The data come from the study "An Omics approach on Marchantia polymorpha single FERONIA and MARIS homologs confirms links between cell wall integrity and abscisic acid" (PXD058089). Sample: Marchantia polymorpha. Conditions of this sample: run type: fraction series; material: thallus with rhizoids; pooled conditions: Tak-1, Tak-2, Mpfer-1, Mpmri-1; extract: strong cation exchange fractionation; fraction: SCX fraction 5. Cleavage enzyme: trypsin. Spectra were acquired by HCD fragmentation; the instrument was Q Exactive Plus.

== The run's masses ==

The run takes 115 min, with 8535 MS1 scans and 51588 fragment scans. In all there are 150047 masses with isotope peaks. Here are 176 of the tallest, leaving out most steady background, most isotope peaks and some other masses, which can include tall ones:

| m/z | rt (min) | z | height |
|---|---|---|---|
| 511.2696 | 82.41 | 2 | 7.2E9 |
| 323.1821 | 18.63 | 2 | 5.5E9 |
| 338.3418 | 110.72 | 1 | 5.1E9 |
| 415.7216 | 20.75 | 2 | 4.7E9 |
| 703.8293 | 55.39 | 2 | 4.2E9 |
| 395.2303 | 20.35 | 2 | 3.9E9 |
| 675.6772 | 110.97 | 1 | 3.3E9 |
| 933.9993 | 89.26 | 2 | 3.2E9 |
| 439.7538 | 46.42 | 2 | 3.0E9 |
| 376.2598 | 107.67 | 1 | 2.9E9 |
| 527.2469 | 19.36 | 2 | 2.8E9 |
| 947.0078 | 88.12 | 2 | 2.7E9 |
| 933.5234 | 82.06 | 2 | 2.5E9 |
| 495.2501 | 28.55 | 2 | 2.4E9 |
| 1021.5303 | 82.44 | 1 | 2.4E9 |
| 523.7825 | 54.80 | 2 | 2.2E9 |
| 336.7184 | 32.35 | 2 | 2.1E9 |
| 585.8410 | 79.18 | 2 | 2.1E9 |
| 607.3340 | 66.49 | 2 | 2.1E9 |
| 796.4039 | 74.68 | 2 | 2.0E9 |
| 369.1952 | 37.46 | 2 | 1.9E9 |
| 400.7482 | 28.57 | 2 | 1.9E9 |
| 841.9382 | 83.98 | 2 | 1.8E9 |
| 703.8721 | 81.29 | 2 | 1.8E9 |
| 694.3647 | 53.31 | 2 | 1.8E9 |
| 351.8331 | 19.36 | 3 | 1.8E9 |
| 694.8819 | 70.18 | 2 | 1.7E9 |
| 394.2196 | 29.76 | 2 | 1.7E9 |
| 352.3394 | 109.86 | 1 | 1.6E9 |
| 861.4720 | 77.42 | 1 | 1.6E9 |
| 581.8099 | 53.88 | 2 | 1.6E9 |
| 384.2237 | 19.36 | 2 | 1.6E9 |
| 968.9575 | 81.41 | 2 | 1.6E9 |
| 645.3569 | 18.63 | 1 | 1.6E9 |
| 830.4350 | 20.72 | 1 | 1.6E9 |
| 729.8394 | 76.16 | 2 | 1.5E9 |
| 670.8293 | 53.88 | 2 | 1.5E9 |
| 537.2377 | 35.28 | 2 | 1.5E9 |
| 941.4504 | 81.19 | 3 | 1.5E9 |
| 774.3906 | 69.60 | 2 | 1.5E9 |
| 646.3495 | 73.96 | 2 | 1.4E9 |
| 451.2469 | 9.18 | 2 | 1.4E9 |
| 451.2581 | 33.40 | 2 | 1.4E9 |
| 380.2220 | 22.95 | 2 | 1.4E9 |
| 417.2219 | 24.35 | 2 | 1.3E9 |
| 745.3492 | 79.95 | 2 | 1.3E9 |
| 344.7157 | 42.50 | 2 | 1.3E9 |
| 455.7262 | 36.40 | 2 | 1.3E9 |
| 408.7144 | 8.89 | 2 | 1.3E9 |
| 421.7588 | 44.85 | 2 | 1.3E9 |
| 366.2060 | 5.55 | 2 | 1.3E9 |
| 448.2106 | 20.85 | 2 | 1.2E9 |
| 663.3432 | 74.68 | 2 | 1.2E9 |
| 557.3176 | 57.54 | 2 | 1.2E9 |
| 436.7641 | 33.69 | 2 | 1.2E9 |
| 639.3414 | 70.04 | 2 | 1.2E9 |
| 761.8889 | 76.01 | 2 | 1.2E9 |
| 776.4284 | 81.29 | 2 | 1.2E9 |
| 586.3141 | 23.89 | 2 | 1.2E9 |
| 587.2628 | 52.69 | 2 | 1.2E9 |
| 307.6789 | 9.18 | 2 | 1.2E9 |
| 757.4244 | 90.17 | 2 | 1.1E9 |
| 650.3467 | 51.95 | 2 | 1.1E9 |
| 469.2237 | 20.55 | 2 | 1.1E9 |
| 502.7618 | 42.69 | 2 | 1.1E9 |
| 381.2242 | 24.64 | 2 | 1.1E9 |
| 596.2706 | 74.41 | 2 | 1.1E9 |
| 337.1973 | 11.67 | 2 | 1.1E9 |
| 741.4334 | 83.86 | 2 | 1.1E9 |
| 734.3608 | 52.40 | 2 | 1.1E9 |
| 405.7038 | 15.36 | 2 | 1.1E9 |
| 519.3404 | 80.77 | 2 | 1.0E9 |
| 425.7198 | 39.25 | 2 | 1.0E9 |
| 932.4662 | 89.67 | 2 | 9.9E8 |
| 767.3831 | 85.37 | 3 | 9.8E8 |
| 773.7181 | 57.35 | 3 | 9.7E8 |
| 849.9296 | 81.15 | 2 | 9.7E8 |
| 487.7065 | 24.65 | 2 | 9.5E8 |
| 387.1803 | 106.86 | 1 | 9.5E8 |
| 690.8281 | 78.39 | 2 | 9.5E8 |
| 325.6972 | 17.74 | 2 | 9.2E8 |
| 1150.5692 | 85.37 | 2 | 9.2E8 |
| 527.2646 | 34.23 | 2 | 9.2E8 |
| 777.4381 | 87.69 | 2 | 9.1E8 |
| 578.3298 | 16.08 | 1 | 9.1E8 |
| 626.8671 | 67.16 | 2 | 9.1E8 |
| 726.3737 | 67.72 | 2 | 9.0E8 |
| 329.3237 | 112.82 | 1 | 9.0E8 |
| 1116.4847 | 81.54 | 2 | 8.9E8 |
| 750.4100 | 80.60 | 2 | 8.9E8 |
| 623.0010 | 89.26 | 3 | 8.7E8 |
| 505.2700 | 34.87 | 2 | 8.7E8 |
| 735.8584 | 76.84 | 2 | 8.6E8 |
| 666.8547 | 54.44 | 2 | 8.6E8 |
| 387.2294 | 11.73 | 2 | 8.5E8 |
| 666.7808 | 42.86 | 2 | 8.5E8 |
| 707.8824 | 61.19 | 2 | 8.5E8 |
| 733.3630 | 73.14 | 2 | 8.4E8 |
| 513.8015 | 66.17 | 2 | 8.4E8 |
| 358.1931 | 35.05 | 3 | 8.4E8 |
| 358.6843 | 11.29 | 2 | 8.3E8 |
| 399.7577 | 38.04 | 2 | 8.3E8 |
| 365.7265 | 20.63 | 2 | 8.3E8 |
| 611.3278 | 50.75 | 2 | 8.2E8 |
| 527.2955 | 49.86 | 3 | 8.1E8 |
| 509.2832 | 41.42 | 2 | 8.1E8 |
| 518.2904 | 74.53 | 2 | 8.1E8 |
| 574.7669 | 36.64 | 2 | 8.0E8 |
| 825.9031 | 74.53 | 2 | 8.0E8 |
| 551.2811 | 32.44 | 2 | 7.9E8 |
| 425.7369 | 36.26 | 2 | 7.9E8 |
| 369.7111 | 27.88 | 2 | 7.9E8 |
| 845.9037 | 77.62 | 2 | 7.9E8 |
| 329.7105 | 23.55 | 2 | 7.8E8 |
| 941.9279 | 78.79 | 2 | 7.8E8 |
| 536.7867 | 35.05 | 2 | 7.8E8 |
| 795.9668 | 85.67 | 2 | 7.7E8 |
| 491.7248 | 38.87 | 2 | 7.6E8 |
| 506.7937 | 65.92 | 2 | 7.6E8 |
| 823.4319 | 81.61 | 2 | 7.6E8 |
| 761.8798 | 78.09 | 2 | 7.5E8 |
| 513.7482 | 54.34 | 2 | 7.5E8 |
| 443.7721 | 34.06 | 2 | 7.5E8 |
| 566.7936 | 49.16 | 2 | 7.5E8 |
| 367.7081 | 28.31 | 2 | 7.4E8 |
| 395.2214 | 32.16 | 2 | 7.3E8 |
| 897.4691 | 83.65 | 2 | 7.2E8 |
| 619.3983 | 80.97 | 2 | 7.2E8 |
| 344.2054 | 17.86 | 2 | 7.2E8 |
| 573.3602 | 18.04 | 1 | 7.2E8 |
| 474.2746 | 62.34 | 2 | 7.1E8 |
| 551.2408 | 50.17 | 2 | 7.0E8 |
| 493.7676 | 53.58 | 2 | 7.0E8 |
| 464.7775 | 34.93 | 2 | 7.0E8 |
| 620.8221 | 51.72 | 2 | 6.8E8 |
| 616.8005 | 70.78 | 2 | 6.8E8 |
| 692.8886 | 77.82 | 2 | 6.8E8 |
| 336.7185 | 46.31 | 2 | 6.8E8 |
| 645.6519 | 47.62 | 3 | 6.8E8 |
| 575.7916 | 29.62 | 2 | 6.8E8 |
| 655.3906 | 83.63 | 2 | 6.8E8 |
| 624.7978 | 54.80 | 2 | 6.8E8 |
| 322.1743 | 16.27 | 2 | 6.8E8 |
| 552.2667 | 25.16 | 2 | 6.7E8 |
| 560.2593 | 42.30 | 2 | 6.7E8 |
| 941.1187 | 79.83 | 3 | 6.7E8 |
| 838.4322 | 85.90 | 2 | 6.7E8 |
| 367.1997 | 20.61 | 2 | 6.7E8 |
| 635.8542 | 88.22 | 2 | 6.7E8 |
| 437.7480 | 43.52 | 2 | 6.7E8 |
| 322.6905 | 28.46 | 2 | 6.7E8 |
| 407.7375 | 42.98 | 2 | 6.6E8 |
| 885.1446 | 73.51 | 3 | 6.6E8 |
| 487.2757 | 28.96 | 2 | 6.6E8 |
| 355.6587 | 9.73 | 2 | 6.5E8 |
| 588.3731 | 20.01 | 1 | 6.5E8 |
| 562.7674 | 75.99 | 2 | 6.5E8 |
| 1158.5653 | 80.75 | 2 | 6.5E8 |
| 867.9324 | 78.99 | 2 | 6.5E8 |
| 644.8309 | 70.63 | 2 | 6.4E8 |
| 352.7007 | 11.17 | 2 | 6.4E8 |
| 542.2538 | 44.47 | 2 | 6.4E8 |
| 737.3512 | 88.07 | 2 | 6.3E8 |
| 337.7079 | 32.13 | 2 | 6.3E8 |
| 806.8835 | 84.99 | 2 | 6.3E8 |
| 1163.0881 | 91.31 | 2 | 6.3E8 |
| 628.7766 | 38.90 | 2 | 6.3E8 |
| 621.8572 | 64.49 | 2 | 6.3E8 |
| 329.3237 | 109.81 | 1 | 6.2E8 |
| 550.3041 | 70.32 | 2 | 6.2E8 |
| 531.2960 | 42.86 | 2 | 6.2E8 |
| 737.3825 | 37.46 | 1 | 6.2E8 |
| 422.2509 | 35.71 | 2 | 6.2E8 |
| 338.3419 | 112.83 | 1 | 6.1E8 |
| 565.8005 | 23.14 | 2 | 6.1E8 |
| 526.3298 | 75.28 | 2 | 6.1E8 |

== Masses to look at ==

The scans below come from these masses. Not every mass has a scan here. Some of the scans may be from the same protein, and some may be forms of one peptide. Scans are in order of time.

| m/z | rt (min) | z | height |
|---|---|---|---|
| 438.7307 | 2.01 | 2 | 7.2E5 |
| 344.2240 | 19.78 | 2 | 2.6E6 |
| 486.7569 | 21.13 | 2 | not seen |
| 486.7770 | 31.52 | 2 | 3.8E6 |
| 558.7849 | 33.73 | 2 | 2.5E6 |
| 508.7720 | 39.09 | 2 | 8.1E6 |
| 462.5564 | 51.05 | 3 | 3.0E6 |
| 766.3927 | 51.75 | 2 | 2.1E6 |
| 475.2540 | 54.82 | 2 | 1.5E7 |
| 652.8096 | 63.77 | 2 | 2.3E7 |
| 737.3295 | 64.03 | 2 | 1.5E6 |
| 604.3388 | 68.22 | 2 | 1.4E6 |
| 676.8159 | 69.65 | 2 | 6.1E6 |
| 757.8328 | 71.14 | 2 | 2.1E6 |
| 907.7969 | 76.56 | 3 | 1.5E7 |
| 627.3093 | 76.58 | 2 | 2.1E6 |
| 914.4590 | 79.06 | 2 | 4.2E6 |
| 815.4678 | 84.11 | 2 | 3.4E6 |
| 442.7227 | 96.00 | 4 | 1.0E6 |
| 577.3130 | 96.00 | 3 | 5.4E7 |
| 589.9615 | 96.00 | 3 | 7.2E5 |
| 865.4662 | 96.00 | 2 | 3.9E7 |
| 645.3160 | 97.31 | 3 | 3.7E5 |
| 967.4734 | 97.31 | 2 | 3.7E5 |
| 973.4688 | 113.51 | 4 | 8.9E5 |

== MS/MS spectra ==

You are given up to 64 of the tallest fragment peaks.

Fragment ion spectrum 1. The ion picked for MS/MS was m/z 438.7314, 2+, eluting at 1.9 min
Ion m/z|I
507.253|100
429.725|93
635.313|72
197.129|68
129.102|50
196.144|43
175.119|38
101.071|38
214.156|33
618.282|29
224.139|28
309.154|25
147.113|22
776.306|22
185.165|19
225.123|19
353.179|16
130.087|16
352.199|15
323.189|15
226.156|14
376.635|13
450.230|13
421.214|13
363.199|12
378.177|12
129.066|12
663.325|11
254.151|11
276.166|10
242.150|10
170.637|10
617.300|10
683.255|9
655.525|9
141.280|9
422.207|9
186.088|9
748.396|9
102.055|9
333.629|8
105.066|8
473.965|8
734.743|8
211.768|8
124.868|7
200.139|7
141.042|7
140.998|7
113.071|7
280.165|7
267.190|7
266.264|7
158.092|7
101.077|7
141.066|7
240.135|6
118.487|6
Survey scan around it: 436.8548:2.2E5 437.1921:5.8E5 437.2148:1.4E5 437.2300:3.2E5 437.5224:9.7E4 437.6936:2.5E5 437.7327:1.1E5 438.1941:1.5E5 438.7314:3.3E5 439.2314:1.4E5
Ranking:
#1 QLQGSSTR - 0.99
What each peak is: 101.071 = a1 | 158.092 = y1-NH3 | 175.119 = y1 | 186.088 = int. QG | 214.156 = a2 | 224.139 = b2-H2O | 225.123 = b2-NH3 | 242.150 = b2 | 276.166 = y2 | 309.154 = y6-H2O²⁺ | 352.199 = b3-H2O | 353.179 = b3-NH3 | 363.199 = y3 | 429.725 = precursor-H2O²⁺ | 450.230 = y4 | 507.253 = y5 | 617.300 = y6-H2O | 618.282 = y6-NH3 | 635.313 = y6 | 748.396 = y7

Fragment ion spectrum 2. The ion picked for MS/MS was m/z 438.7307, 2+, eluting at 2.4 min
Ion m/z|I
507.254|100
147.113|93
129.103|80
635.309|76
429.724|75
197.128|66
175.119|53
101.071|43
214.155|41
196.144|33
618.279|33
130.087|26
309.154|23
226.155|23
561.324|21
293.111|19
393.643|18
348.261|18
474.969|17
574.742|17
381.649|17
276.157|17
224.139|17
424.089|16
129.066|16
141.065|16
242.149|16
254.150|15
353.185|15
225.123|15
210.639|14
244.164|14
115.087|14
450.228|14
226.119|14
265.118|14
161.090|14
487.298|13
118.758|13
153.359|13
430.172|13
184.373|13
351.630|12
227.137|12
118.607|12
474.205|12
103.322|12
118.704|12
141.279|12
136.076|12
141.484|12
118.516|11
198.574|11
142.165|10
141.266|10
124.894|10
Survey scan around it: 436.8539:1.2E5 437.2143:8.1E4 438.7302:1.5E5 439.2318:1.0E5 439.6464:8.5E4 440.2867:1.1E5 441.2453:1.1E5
Same precursor as scan 1. The peaks in common include scan 1's b2, y1, y4, y5 and y6.
Ranking:
#1 QLQGSSTR - 0.95
What each peak is: 101.071 = a1 | 175.119 = y1 | 214.155 = a2 | 224.139 = b2-H2O | 225.123 = b2-NH3 | 242.149 = b2 | 309.154 = y6-H2O²⁺ | 353.185 = b3-NH3 | 429.724 = precursor-H2O²⁺ | 450.228 = y4 | 507.254 = y5 | 618.279 = y6-NH3 | 635.309 = y6

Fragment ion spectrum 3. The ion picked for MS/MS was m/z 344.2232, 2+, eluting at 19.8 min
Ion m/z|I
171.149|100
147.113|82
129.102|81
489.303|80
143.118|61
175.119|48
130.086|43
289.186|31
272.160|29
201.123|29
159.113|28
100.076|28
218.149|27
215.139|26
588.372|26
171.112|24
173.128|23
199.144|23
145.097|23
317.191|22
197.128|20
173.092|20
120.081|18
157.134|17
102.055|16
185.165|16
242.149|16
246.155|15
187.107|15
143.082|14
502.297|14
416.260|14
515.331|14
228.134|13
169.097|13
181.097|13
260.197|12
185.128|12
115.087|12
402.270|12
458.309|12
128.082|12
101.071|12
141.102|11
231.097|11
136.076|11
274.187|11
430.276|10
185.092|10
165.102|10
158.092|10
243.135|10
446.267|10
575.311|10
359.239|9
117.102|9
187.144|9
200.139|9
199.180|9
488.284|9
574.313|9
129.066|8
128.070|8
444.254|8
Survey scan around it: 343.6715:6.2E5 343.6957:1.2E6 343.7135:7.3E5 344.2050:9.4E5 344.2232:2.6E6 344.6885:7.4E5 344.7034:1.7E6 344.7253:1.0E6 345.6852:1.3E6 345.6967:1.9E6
Ranking:
#1 VVSIAAK - 0.98
What each peak is: 129.102 = y1-H2O | 130.086 = y1-NH3 | 147.113 = y1 | 171.149 = a2 | 199.144 = b2 | 200.139 = y2-H2O | 201.123 = y2-NH3 | 218.149 = y2 | 272.160 = y3-NH3 | 289.186 = y3 | 402.270 = y4 | 489.303 = y5 | 588.372 = y6

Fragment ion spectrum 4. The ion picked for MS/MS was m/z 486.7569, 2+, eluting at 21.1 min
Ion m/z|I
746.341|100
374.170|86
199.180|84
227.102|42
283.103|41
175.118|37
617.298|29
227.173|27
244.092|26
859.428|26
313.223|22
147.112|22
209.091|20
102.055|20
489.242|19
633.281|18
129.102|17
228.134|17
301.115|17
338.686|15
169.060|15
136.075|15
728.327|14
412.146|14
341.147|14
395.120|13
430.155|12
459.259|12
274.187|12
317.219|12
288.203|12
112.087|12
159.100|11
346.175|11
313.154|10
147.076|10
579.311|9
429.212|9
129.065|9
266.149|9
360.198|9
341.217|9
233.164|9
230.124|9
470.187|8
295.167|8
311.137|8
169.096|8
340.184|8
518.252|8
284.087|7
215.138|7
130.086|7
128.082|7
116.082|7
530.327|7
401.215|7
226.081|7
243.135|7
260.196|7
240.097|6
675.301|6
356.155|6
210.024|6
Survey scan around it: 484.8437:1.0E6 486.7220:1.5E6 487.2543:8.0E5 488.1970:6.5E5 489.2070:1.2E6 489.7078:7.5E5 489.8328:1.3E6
Ranking:
#1 LLEQENAR - 0.99
What each peak is: 102.055 = immonium E | 112.087 = immonium R-NH3 | 175.118 = y1 | 199.180 = a2 | 227.173 = b2 | 360.198 = y3 | 489.242 = y4 | 617.298 = y5 | 728.327 = y6-H2O | 746.341 = y6 | 859.428 = y7

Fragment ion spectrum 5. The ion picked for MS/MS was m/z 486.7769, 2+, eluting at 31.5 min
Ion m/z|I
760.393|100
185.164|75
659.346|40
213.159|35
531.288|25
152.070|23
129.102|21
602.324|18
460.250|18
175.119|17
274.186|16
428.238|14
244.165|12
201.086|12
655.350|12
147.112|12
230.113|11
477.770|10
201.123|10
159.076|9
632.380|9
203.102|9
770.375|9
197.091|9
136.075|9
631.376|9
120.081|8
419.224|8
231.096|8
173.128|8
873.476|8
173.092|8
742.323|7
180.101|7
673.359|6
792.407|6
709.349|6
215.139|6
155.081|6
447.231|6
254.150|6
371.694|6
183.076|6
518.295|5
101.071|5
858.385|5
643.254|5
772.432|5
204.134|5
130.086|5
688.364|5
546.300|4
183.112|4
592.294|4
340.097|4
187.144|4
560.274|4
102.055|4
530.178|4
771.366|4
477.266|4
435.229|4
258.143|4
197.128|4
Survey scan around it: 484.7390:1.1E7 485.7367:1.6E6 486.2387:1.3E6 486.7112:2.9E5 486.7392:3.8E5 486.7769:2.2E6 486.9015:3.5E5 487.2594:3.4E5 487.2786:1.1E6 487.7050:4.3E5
Ranking:
#1 VLTGAAGEVR - 0.99
What each peak is: 102.055 = immonium E | 159.076 = int. TG | 175.119 = y1 | 185.164 = a2 | 187.144 = int. LT-CO | 197.128 = int. LT-H2O | 213.159 = b2 | 215.139 = int. LT | 230.113 = int. TGA | 274.186 = y2 | 371.694 = y8-H2O²⁺ | 428.238 = y9-H2O²⁺ | 460.250 = y4 | 477.770 = precursor-H2O²⁺ | 531.288 = y5 | 602.324 = y6 | 659.346 = y7 | 760.393 = y8 | 873.476 = y9

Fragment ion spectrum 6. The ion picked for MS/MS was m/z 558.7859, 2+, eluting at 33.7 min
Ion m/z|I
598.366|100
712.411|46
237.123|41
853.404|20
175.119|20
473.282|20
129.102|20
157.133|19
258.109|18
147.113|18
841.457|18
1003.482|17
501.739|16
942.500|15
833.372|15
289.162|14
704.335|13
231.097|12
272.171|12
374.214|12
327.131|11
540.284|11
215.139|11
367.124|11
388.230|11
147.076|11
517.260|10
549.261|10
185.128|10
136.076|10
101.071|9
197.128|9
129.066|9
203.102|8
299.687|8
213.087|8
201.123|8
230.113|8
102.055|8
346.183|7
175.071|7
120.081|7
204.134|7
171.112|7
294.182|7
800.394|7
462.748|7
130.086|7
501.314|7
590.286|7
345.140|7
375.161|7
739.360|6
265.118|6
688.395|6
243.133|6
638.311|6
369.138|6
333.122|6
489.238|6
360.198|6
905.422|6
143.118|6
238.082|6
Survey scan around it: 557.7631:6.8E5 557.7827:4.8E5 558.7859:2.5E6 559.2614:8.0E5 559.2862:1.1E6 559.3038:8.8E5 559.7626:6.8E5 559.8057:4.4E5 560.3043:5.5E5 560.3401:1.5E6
Ranking:
#1 SSTENPLVNR - 0.99
What each peak is: 102.055 = immonium E | 147.076 = a2 | 175.071 = b2 | 175.119 = y1 | 258.109 = b3-H2O | 289.162 = y2 | 299.687 = y5²⁺ | 327.131 = int. TEN-H2O | 345.140 = int. TEN | 388.230 = y3 | 462.748 = y8-H2O²⁺ | 501.314 = y4 | 598.366 = y5 | 712.411 = y6 | 841.457 = y7 | 942.500 = y8

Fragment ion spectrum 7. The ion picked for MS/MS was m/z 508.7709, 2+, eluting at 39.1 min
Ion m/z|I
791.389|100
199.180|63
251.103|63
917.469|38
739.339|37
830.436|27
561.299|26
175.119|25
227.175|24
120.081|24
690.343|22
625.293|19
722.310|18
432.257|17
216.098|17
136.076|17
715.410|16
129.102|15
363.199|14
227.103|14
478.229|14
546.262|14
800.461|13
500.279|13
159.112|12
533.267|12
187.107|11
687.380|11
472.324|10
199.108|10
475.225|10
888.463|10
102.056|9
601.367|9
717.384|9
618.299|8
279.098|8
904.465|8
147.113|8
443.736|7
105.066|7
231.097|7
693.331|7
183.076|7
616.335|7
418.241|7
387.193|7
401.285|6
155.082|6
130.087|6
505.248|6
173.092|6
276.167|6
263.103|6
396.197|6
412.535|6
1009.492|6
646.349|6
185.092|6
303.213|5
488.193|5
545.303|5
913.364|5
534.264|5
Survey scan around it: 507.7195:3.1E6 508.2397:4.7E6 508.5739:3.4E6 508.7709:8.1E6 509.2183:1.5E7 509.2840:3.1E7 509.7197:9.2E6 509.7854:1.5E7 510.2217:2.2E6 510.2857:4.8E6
Ranking:
#1 VSDNEALLR - 0.99
What each peak is: 102.056 = immonium E | 159.112 = a2 | 175.119 = y1 | 187.107 = b2 | 401.285 = y3 | 472.324 = y4 | 601.367 = y5 | 715.410 = y6 | 830.436 = y7 | 917.469 = y8
Likely also present: LLTEEGVTR/2 at m/z 509.28, with 227.175 = b2 | 276.167 = y2 | 432.257 = y4 | 561.299 = y5 | 690.343 = y6 | 791.389 = y7

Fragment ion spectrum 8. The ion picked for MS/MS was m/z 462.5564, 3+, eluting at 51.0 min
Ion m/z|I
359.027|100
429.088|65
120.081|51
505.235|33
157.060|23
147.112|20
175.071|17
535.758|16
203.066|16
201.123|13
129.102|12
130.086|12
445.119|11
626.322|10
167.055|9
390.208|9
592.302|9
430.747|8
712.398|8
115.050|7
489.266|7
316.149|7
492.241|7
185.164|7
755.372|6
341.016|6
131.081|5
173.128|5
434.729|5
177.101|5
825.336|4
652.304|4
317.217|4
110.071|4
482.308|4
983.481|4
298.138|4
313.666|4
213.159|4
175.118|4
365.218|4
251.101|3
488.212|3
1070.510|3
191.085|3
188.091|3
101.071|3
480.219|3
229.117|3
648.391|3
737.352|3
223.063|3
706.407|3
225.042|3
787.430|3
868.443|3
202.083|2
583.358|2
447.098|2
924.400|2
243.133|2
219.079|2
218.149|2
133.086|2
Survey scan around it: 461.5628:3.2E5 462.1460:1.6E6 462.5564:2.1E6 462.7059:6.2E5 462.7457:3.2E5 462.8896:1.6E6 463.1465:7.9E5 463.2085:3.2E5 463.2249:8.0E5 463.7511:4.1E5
Ranking:
#1 SDLSDLEHGDAVK - 0.99
What each peak is: 110.071 = immonium H | 129.102 = y1-H2O | 130.086 = y1-NH3 | 147.112 = y1 | 175.071 = a2 | 203.066 = b2 | 298.138 = b3-H2O | 313.666 = y6²⁺ | 316.149 = b3 | 317.217 = y3 | 434.729 = y8²⁺ | 489.266 = y5 | 492.241 = y9²⁺ | 535.758 = y10²⁺ | 592.302 = y11²⁺ | 626.322 = y6 | 737.352 = y7-H2O | 755.372 = y7 | 868.443 = y8 | 983.481 = y9 | 1070.510 = y10

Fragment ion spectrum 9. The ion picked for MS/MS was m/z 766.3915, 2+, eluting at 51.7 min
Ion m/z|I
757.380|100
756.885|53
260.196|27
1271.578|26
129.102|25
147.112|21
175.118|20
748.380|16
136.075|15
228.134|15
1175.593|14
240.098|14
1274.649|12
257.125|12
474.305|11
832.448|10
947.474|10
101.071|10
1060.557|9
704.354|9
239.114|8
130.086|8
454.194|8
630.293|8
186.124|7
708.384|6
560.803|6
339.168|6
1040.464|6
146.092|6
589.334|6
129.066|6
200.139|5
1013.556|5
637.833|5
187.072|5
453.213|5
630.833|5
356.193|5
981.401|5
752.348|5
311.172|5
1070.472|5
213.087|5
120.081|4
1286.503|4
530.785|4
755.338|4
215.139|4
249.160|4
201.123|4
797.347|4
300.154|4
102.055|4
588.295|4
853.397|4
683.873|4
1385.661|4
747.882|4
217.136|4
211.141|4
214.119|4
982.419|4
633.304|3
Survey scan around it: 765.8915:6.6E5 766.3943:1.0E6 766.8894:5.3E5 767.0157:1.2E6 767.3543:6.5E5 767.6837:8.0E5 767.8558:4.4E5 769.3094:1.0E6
Ranking:
#1 QQVDLDKDDVSLR selected as M+1 - 0.99
What each peak is: 101.071 = a1 | 175.118 = y1 | 200.139 = int. QV-CO | 201.123 = int. SL | 228.134 = int. QV | 239.114 = b2-H2O | 240.098 = b2-NH3 | 257.125 = b2 | 339.168 = b3-NH3 | 356.193 = b3 | 453.213 = b4-H2O | 454.194 = b4-NH3 | 474.305 = y4 | 530.785 = y9²⁺ | 588.295 = y10²⁺ | 589.334 = y5 | 637.833 = y11²⁺ | 704.354 = y6 | 756.885 = precursor-H2O²⁺ | 757.380 = precursor-NH3²⁺ | 832.448 = y7 | 947.474 = y8 | 1040.464 = b9-NH3 | 1060.557 = y9 | 1175.593 = y10 | 1274.649 = y11

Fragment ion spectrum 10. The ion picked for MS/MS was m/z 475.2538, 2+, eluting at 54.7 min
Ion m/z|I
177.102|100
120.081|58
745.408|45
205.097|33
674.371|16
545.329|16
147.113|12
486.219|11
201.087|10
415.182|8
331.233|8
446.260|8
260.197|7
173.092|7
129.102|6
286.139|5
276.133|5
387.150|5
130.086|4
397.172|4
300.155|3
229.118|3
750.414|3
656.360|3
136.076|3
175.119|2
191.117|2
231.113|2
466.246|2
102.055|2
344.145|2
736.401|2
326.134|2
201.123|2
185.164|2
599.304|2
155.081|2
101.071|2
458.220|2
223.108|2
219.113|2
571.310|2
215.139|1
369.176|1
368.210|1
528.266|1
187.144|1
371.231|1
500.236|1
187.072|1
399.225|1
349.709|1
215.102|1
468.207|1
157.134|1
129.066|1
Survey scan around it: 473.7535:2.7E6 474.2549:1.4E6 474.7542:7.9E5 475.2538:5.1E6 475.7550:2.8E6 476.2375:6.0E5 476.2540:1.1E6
Ranking:
#1 GFAEVDAIK - 0.99
What each peak is: 102.055 = immonium E | 120.081 = immonium F | 129.102 = y1-H2O | 130.086 = y1-NH3 | 147.113 = y1 | 173.092 = int. AE-CO | 177.102 = a2 | 187.072 = int. DA | 191.117 = int. FA-CO | 201.087 = int. AE | 201.123 = int. EV-CO | 205.097 = b2 | 215.102 = int. VD | 219.113 = int. FA | 229.118 = int. EV | 260.197 = y2 | 276.133 = b3 | 286.139 = int. VDA | 300.155 = int. AEV | 326.134 = int. EVD-H2O | 331.233 = y3 | 344.145 = int. EVD | 399.225 = int. VDAI | 415.182 = int. AEVD | 446.260 = y4 | 466.246 = precursor-H2O²⁺ | 545.329 = y5 | 656.360 = y6-H2O | 674.371 = y6 | 745.408 = y7

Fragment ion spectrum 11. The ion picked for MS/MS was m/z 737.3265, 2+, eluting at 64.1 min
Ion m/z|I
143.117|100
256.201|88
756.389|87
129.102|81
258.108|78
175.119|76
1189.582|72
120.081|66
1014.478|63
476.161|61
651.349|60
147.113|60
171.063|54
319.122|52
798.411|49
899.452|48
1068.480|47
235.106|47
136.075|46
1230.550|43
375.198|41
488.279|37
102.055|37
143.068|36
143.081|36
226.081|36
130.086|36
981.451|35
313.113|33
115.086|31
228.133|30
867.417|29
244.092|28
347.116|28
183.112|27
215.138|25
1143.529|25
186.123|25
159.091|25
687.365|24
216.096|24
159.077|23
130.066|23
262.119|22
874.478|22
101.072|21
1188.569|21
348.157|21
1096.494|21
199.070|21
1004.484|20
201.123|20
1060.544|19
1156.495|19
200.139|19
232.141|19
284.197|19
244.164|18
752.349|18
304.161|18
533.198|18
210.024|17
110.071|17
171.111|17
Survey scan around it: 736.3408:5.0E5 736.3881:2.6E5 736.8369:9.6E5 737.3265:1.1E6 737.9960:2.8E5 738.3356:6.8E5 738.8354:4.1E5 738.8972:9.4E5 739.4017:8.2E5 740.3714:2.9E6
Ranking:
#1 ENSEDTFYLAER - 0.99
What each peak is: 102.055 = a1 | 120.081 = immonium F | 136.075 = immonium Y | 175.119 = y1 | 216.096 = a2 | 226.081 = b2-H2O | 244.092 = b2 | 304.161 = y2 | 313.113 = b3-H2O | 375.198 = y3 | 488.279 = y4 | 651.349 = y5 | 798.411 = y6 | 899.452 = y7 | 1014.478 = y8 | 1143.529 = y9 | 1230.550 = y10

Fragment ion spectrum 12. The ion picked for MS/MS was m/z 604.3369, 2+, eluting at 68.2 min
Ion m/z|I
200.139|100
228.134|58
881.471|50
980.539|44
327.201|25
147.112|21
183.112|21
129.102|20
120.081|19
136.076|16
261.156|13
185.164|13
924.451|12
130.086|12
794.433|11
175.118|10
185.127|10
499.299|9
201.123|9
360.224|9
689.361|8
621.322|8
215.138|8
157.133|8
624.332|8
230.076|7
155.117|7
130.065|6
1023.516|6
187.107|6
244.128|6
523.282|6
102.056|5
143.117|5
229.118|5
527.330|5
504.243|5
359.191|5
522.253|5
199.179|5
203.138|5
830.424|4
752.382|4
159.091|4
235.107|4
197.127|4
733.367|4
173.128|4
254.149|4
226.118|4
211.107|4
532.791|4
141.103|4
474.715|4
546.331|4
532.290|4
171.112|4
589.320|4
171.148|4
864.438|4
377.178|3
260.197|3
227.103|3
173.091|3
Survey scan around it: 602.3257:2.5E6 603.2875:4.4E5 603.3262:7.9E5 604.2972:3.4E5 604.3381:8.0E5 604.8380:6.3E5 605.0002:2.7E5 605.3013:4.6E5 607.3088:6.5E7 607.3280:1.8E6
Ranking:
#1 NLVSGLTYVNK - 0.99
What each peak is: 129.102 = y1-H2O | 130.086 = y1-NH3 | 136.076 = immonium Y | 143.117 = int. GL-CO | 147.112 = y1 | 171.112 = int. GL | 187.107 = int. VS | 197.127 = int. LT-H2O | 200.139 = a2 | 211.107 = b2-NH3 | 215.138 = int. LT | 228.134 = b2 | 244.128 = y2-NH3 | 261.156 = y2 | 327.201 = b3 | 359.191 = int. SGLT | 360.224 = y3 | 377.178 = int. YVN | 523.282 = y4 | 624.332 = y5 | 794.433 = y7 | 864.438 = y8-NH3 | 881.471 = y8 | 980.539 = y9

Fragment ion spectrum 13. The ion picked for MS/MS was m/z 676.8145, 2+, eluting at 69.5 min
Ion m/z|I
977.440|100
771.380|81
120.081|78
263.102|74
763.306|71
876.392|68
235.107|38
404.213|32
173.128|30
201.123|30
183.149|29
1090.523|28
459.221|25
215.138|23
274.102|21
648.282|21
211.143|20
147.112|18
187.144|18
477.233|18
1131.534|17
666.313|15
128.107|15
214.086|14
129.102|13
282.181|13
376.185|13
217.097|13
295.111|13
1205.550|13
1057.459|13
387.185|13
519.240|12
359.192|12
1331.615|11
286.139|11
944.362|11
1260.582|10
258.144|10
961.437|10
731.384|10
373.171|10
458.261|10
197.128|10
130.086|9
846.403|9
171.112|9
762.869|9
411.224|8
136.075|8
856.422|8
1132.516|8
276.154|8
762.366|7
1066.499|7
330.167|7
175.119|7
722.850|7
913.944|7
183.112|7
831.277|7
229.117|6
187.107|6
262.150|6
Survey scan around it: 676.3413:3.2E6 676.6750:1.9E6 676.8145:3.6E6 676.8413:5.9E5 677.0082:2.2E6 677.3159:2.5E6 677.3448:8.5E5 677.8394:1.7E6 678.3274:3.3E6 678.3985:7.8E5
Ranking:
#1 FDITIDEDGAEK - 0.99
What each peak is: 120.081 = immonium F | 129.102 = y1-H2O | 130.086 = y1-NH3 | 147.112 = y1 | 187.144 = int. IT-CO | 197.128 = int. IT-H2O | 215.138 = int. IT | 229.117 = int. DI | 235.107 = a2 | 258.144 = y2-H2O | 263.102 = b2 | 276.154 = y2 | 330.167 = y3-NH3 | 376.185 = b3 | 387.185 = y4-NH3 | 404.213 = y4 | 459.221 = b4-H2O | 477.233 = b4 | 519.240 = y5 | 648.282 = y6 | 763.306 = y7 | 876.392 = y8 | 977.440 = y9 | 1090.523 = y10 | 1205.550 = y11
Likely also present: VTDGLPLAEGLDDGRDQQK/3 at m/z 676.34, with 201.123 = b2 | 373.171 = b4 | 846.403 = y7 | 961.437 = y8 | 1131.534 = y10 | 1260.582 = y11 | 1331.615 = y12

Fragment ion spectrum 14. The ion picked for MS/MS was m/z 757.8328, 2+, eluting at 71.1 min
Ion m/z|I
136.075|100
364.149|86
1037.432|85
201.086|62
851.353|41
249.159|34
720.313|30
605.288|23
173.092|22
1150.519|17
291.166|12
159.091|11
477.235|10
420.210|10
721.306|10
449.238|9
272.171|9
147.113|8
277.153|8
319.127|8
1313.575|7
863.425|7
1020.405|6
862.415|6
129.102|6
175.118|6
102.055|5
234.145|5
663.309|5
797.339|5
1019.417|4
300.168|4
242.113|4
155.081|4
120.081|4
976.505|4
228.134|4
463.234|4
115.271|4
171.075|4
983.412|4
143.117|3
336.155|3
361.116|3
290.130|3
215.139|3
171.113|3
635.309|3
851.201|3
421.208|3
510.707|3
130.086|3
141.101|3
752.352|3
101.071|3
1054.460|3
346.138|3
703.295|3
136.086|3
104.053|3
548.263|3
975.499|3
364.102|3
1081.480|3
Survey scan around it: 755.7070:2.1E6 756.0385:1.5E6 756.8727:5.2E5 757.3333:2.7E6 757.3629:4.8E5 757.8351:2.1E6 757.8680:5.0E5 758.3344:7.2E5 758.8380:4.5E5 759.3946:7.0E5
Ranking: no confident match

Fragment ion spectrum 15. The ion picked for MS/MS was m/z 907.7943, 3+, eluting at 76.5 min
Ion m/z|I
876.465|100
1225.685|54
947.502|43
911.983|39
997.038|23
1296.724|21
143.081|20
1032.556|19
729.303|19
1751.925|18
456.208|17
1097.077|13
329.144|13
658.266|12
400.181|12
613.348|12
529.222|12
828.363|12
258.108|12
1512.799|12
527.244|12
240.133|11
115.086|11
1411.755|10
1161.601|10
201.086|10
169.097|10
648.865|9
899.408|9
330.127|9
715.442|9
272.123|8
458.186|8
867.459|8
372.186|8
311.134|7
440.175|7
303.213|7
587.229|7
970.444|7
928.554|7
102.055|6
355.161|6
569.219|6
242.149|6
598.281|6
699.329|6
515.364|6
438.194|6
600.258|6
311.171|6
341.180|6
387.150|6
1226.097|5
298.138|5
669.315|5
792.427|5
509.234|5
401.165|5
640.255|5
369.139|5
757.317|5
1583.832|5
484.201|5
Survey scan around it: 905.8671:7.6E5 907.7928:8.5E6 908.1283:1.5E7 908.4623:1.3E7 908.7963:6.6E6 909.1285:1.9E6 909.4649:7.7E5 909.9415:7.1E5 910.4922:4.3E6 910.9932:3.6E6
Ranking:
#1 AAEGAEEAVAAPAATDAPAENVAEIVRK - 0.99
What each peak is: 102.055 = immonium E | 115.086 = a2 | 143.081 = b2 | 169.097 = int. AP | 201.086 = int. AE | 240.133 = int. AAP | 242.149 = int. AVA | 258.108 = int. AEG | 272.123 = b3 | 298.138 = int. PAE | 303.213 = y2 | 311.134 = b4-H2O | 311.171 = int. AAPA | 329.144 = b4 | 330.127 = int. AEE | 341.180 = int. PAAT | 355.161 = int. DAPA | 372.186 = a5 | 387.150 = int. EGAE | 400.181 = b5 | 401.165 = int. AEEA | 456.208 = int. PAATD | 515.364 = y4 | 527.244 = int. PAATDA | 529.222 = b6 | 613.348 = y11²⁺ | 640.255 = b7-H2O | 648.865 = y12²⁺ | 658.266 = b7 | 715.442 = y6 | 729.303 = b8 | 792.427 = y15²⁺ | 828.363 = b9 | 867.459 = y17-H2O²⁺ | 876.465 = y17²⁺ | 899.408 = b10 | 911.983 = y18²⁺ | 928.554 = y8 | 947.502 = y19²⁺ | 970.444 = b11 | 997.038 = y20²⁺ | 1032.556 = y21²⁺ | 1097.077 = y22²⁺ | 1161.601 = y23²⁺ | 1225.685 = y11 | 1296.724 = y12 | 1411.755 = y13 | 1512.799 = y14 | 1583.832 = y15 | 1751.925 = y17

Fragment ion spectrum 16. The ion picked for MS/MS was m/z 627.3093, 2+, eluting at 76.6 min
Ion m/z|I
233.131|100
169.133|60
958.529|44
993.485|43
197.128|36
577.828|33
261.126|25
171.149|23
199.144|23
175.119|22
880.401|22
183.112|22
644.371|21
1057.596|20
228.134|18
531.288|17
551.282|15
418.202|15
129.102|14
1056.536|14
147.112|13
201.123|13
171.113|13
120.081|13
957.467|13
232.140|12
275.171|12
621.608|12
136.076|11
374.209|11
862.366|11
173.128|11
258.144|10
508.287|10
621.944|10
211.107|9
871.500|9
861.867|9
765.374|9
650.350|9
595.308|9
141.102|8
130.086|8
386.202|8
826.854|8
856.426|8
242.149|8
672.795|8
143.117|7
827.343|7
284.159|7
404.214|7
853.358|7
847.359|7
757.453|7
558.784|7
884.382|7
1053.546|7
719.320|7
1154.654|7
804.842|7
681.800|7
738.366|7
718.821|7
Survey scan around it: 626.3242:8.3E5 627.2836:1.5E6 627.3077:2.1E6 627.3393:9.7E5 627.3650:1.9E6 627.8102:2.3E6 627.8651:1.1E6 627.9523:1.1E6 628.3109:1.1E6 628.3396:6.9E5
Ranking:
#1 M(ox)ILDDVFEQK - 0.99
What each peak is: 120.081 = immonium F | 129.102 = y1-H2O | 130.086 = y1-NH3 | 147.112 = y1 | 197.128 = b2-CH4SO | 233.131 = a2 | 258.144 = y2-NH3 | 261.126 = b2 | 275.171 = y2 | 374.209 = b3 | 386.202 = y3-H2O | 404.214 = y3 | 551.282 = y4 | 595.308 = precursor-CH4SO²⁺ | 650.350 = y5 | 765.374 = y6 | 880.401 = y7 | 993.485 = y8

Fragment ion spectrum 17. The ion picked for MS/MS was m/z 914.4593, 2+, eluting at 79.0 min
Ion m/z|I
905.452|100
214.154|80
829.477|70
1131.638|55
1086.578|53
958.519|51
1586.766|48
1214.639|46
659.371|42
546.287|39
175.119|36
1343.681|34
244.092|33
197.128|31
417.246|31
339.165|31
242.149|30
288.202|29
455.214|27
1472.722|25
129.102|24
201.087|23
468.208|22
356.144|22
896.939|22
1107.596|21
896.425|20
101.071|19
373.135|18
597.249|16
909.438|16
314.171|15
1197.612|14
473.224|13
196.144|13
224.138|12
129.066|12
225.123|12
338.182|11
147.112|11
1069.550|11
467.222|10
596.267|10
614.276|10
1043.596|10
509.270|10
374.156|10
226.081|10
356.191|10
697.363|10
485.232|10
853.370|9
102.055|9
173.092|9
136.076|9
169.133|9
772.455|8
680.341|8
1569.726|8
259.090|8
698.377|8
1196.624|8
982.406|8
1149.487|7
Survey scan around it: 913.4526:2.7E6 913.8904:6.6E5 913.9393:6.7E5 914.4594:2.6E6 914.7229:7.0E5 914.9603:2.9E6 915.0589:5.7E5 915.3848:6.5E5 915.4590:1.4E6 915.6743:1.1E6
Ranking:
#1 QINEEQQEGLLEELR - 0.99
What each peak is: 101.071 = a1 | 102.055 = immonium E | 175.119 = y1 | 214.154 = a2 | 224.138 = b2-H2O | 225.123 = b2-NH3 | 226.081 = int. NE-H2O | 242.149 = b2 | 244.092 = int. NE | 259.090 = int. EE | 288.202 = y2 | 338.182 = b3-H2O | 339.165 = b3-NH3 | 356.191 = b3 | 373.135 = int. NEE | 417.246 = y3 | 467.222 = b4-H2O | 468.208 = b4-NH3 | 485.232 = b4 | 546.287 = y4 | 596.267 = b5-H2O | 597.249 = b5-NH3 | 614.276 = b5 | 659.371 = y5 | 772.455 = y6 | 829.477 = y7 | 853.370 = b7-NH3 | 905.452 = precursor-H2O²⁺ | 958.519 = y8 | 982.406 = b8-NH3 | 1069.550 = y9-NH3 | 1086.578 = y9 | 1196.624 = y10-H2O | 1197.612 = y10-NH3 | 1214.639 = y10 | 1343.681 = y11 | 1472.722 = y12 | 1569.726 = y13-NH3 | 1586.766 = y13

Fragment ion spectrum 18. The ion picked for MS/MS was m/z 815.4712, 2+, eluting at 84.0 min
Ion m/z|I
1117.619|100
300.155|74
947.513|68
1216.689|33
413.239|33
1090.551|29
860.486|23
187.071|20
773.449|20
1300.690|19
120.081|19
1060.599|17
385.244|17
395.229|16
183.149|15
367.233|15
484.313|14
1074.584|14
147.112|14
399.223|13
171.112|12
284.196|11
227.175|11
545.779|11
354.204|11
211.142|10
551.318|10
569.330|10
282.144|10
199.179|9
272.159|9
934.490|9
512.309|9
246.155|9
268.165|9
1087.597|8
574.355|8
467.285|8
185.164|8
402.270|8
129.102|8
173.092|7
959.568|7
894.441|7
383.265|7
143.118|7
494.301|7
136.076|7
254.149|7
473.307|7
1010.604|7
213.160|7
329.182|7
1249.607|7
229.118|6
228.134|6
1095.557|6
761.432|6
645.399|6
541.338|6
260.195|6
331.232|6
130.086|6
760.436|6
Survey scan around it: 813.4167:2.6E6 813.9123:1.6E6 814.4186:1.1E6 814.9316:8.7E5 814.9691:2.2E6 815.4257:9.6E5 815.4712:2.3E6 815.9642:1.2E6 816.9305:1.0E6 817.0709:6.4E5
Ranking: no reliable match
Some peaks fit a peptide that may have been co-isolated: EGLLVGISSGAATAAAIK/2 at m/z 814.97, with 147.112 = y1 | 187.071 = b2 | 260.195 = y2 | 300.155 = b3 | 331.232 = y3 | 402.270 = y4 | 413.239 = b4 | 473.307 = y5 | 512.309 = b5 | 569.330 = b6 | 574.355 = y6 | 773.449 = y9 | 860.486 = y10 | 947.513 = y11 | 1060.599 = y12 | 1117.619 = y13 | 1216.689 = y14

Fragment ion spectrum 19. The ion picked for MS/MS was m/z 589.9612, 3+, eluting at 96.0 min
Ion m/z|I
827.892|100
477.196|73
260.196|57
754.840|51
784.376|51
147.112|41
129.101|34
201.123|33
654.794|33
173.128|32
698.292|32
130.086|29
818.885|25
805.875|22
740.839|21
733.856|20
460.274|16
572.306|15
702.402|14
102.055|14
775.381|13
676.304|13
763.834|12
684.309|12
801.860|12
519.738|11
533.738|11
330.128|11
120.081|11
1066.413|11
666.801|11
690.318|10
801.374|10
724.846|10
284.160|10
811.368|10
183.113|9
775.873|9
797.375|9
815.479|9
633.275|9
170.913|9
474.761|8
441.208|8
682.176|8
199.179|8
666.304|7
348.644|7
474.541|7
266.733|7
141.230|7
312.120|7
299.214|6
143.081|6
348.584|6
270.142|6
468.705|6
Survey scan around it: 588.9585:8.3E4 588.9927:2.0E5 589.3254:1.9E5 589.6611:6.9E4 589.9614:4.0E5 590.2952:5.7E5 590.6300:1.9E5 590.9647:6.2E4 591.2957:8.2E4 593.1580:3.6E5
Ranking:
#1 ISTVQEAADLIEAEIK with a calcium ion in place of two protons (+37.947 Da); the site is not settled - 0.90
What each peak is: 102.055 = immonium E | 129.101 = y1-H2O | 130.086 = y1-NH3 | 143.081 = int. AA | 147.112 = y1 | 173.128 = a2 | 183.113 = b2-H2O | 201.123 = b2 | 260.196 = y2 | 284.160 = b3-H2O | 312.120 = int. EAE-H2O | 330.128 = int. EAE | 460.274 = y4 | 702.402 = y6 | 724.846 = y13-H2O²⁺ | 733.856 = y13²⁺ | 784.376 = y14²⁺ | 815.479 = y7 | 818.885 = y15-H2O²⁺ | 827.892 = y15²⁺

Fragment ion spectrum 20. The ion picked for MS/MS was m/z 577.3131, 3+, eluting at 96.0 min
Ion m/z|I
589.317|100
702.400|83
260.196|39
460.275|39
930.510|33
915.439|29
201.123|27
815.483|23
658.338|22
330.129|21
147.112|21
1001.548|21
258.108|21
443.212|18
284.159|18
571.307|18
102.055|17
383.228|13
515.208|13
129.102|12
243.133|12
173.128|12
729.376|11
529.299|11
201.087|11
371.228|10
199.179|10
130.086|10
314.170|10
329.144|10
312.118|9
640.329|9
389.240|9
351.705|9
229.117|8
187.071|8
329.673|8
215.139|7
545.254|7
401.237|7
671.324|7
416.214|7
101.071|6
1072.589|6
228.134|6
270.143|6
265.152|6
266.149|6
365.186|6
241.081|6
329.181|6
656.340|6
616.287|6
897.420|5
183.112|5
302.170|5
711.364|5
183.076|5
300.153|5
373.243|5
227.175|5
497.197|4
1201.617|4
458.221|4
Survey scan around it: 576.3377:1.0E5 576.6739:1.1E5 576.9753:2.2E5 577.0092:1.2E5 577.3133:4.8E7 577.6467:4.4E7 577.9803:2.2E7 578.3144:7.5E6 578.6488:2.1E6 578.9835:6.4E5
Against scan 19, this peptide measures about 37.94 Da lighter. Shared peaks include scan 19's b2, y1, y2, y4, y6 and y7.
Ranking:
#1 ISTVQEAADLIEAEIK - 0.99
What each peak is: 101.071 = immonium Q | 102.055 = immonium E | 129.102 = y1-H2O | 130.086 = y1-NH3 | 147.112 = y1 | 173.128 = a2 | 183.076 = int. EA-H2O | 183.112 = b2-H2O | 187.071 = int. AD | 199.179 = int. LI-CO | 201.087 = int. EA | 201.123 = b2 | 215.139 = int. IE-CO | 227.175 = int. LI | 228.134 = int. VQ | 229.117 = int. DL | 243.133 = int. IE | 258.108 = int. QE | 260.196 = y2 | 284.159 = b3-H2O | 300.153 = int. ADL | 302.170 = b3 | 312.118 = int. EAE-H2O | 314.170 = int. IEA | 329.144 = int. QEA | 329.181 = int. TVQ | 330.129 = int. EAE | 351.705 = y6²⁺ | 371.228 = y3-H2O | 373.243 = a4 | 383.228 = b4-H2O | 389.240 = y3 | 401.237 = b4 | 416.214 = int. STVQ | 443.212 = int. IEAE | 458.221 = int. TVQE | 460.275 = y4 | 529.299 = b5 | 571.307 = precursor-H2O³⁺ | 589.317 = y5 | 640.329 = b6-H2O | 656.340 = y12-H2O²⁺ | 658.338 = b6 | 702.400 = y6 | 711.364 = b7-H2O | 729.376 = b7 | 815.483 = y7 | 897.420 = b9-H2O | 915.439 = b9 | 930.510 = y8 | 1001.548 = y9 | 1072.589 = y10 | 1201.617 = y11

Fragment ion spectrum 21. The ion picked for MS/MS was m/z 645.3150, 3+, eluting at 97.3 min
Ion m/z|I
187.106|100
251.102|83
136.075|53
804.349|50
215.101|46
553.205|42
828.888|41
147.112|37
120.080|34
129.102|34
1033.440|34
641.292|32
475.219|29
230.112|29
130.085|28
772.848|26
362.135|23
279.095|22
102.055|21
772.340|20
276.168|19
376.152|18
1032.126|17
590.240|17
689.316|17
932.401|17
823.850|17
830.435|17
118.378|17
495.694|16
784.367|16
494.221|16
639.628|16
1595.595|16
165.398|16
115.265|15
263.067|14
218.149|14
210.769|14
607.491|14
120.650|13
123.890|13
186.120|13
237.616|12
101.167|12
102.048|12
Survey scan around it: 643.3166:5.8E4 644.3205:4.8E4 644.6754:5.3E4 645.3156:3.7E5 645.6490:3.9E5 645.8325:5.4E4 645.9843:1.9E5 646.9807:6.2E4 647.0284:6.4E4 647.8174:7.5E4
Ranking:
#1 DVLDM(ox)VLVTQYFDTMK - 0.99
What each peak is: 120.080 = immonium F | 129.102 = y1-H2O | 130.085 = y1-NH3 | 136.075 = immonium Y | 147.112 = y1 | 187.106 = a2 | 215.101 = b2 | 362.135 = int. DM(ox)V | 376.152 = int. LDM(ox) | 475.219 = int. VLDM(ox) | 494.221 = y4 | 590.240 = b5 | 639.628 = precursor-NH3³⁺ | 641.292 = y5 | 689.316 = b6 | 804.349 = y6 | 932.401 = y7 | 1033.440 = y8

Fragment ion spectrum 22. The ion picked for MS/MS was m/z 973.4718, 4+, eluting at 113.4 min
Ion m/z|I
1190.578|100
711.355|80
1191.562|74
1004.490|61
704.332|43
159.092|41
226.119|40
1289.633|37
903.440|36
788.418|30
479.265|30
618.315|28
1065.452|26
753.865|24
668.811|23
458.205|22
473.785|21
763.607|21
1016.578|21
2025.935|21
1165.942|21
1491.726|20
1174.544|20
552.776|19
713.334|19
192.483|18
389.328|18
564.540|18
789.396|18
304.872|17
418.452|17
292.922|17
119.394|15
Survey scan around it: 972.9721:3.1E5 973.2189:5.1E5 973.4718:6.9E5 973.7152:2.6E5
Ranking: not identified

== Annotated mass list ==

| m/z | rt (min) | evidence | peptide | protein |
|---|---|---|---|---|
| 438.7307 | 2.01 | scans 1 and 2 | QLQGSSTR | ABC transporter B family member 25 (A0A176VJR3) |
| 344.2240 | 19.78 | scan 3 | VVSIAAK | Peroxidase (A0AAF6B184) |
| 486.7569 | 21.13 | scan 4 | LLEQENAR | MIF4G domain-containing protein (A0AAF6B9M2) |
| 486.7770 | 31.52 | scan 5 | VLTGAAGEVR | Peroxidase (A0AAF6B184) |
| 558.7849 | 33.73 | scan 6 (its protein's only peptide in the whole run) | SSTENPLVNR | WW domain-containing protein (A0A176WHZ5) (rests on one peptide) |
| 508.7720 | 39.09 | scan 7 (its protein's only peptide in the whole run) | VSDNEALLR | Cryptochrome DASH (A0A176WLW5) (rests on one peptide) |
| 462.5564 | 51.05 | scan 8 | SDLSDLEHGDAVK | ABC transporter B family member 25 (A0A176VJR3) |
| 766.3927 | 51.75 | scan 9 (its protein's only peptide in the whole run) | QQVDLDKDDVSLR selected as M+1 | Rho GDP-dissociation inhibitor 1 (A0A176WKZ3) (rests on one peptide) |
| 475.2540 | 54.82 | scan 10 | GFAEVDAIK | Peroxidase (A0AAF6B184) |
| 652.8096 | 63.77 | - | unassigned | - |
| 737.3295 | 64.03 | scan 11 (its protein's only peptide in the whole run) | ENSEDTFYLAER | Iron-sulfur cluster biosynthesis family protein (A0A176VEX6) (rests on one peptide) |
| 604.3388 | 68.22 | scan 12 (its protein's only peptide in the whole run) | NLVSGLTYVNK | Rho GDP-dissociation inhibitor 1 (A0A176WKZ3) (rests on one peptide) |
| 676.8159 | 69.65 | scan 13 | FDITIDEDGAEK | Acyl carrier protein (A0A176VNJ3) |
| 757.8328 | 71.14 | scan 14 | unassigned | - |
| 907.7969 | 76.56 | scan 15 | AAEGAEEAVAAPAATDAPAENVAEIVRK | Acyl carrier protein (A0A176VNJ3) |
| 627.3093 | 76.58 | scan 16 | M(ox)ILDDVFEQK | Band 7 domain-containing protein (A0A176VVM3) |
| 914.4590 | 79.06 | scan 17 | QINEEQQEGLLEELR | MIF4G domain-containing protein (A0AAF6B9M2) |
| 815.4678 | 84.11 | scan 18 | unassigned | - |
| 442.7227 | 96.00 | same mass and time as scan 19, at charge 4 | ISTVQEAADLIEAEIK + a calcium ion in place of two protons (+37.947 Da) (site open) | Acyl carrier protein (A0A176VNJ3) |
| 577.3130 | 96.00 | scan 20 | ISTVQEAADLIEAEIK | Acyl carrier protein (A0A176VNJ3) |
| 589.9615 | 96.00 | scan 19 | ISTVQEAADLIEAEIK, carrying a calcium ion in place of two protons (+37.947 Da) at an undetermined site | Acyl carrier protein (A0A176VNJ3) |
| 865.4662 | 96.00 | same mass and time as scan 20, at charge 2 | ISTVQEAADLIEAEIK | Acyl carrier protein (A0A176VNJ3) |
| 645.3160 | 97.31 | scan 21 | DVLDM(ox)VLVTQYFDTMK | Band 7 domain-containing protein (A0A176VVM3) |
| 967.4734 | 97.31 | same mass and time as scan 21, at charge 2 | DVLDM(ox)VLVTQYFDTMK | Band 7 domain-containing protein (A0A176VVM3) |
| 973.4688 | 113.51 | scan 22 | unassigned | - |

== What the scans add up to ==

- Scans 1, 2 and 8: 2 peptides of ABC transporter B family member 25 (AXG93_3661s1460, A0A176VJR3). These scans cover residues 61-73 and 633-640 of its 654 residues.
- Scans 3, 5 and 10: 3 peptides of Peroxidase (Mp_3g15800, A0AAF6B184). These scans cover residues 100-108, 282-288 and 309-318 of its 330 residues.
- Scans 4 and 17: 2 peptides of MIF4G domain-containing protein (Mp_4g13780, A0AAF6B9M2). These scans cover residues 66-80 and 264-271 of its 1207 residues.
- Scans 9 and 12: 2 peptides of Rho GDP-dissociation inhibitor 1 (AXG93_1913s1370, A0A176WKZ3). These scans cover residues 174-186 and 257-267 of its 343 residues.
- Scans 13, 15, 19 and 20: 3 peptides of Acyl carrier protein (AXG93_4697s1140, A0A176VNJ3). These scans cover residues 37-64 and 104-131 of its 134 residues.
- Scans 16 and 21: 2 peptides of Band 7 domain-containing protein (AXG93_2931s1000, A0A176VVM3). These scans cover residues 104-113 and 224-239 of its 280 residues.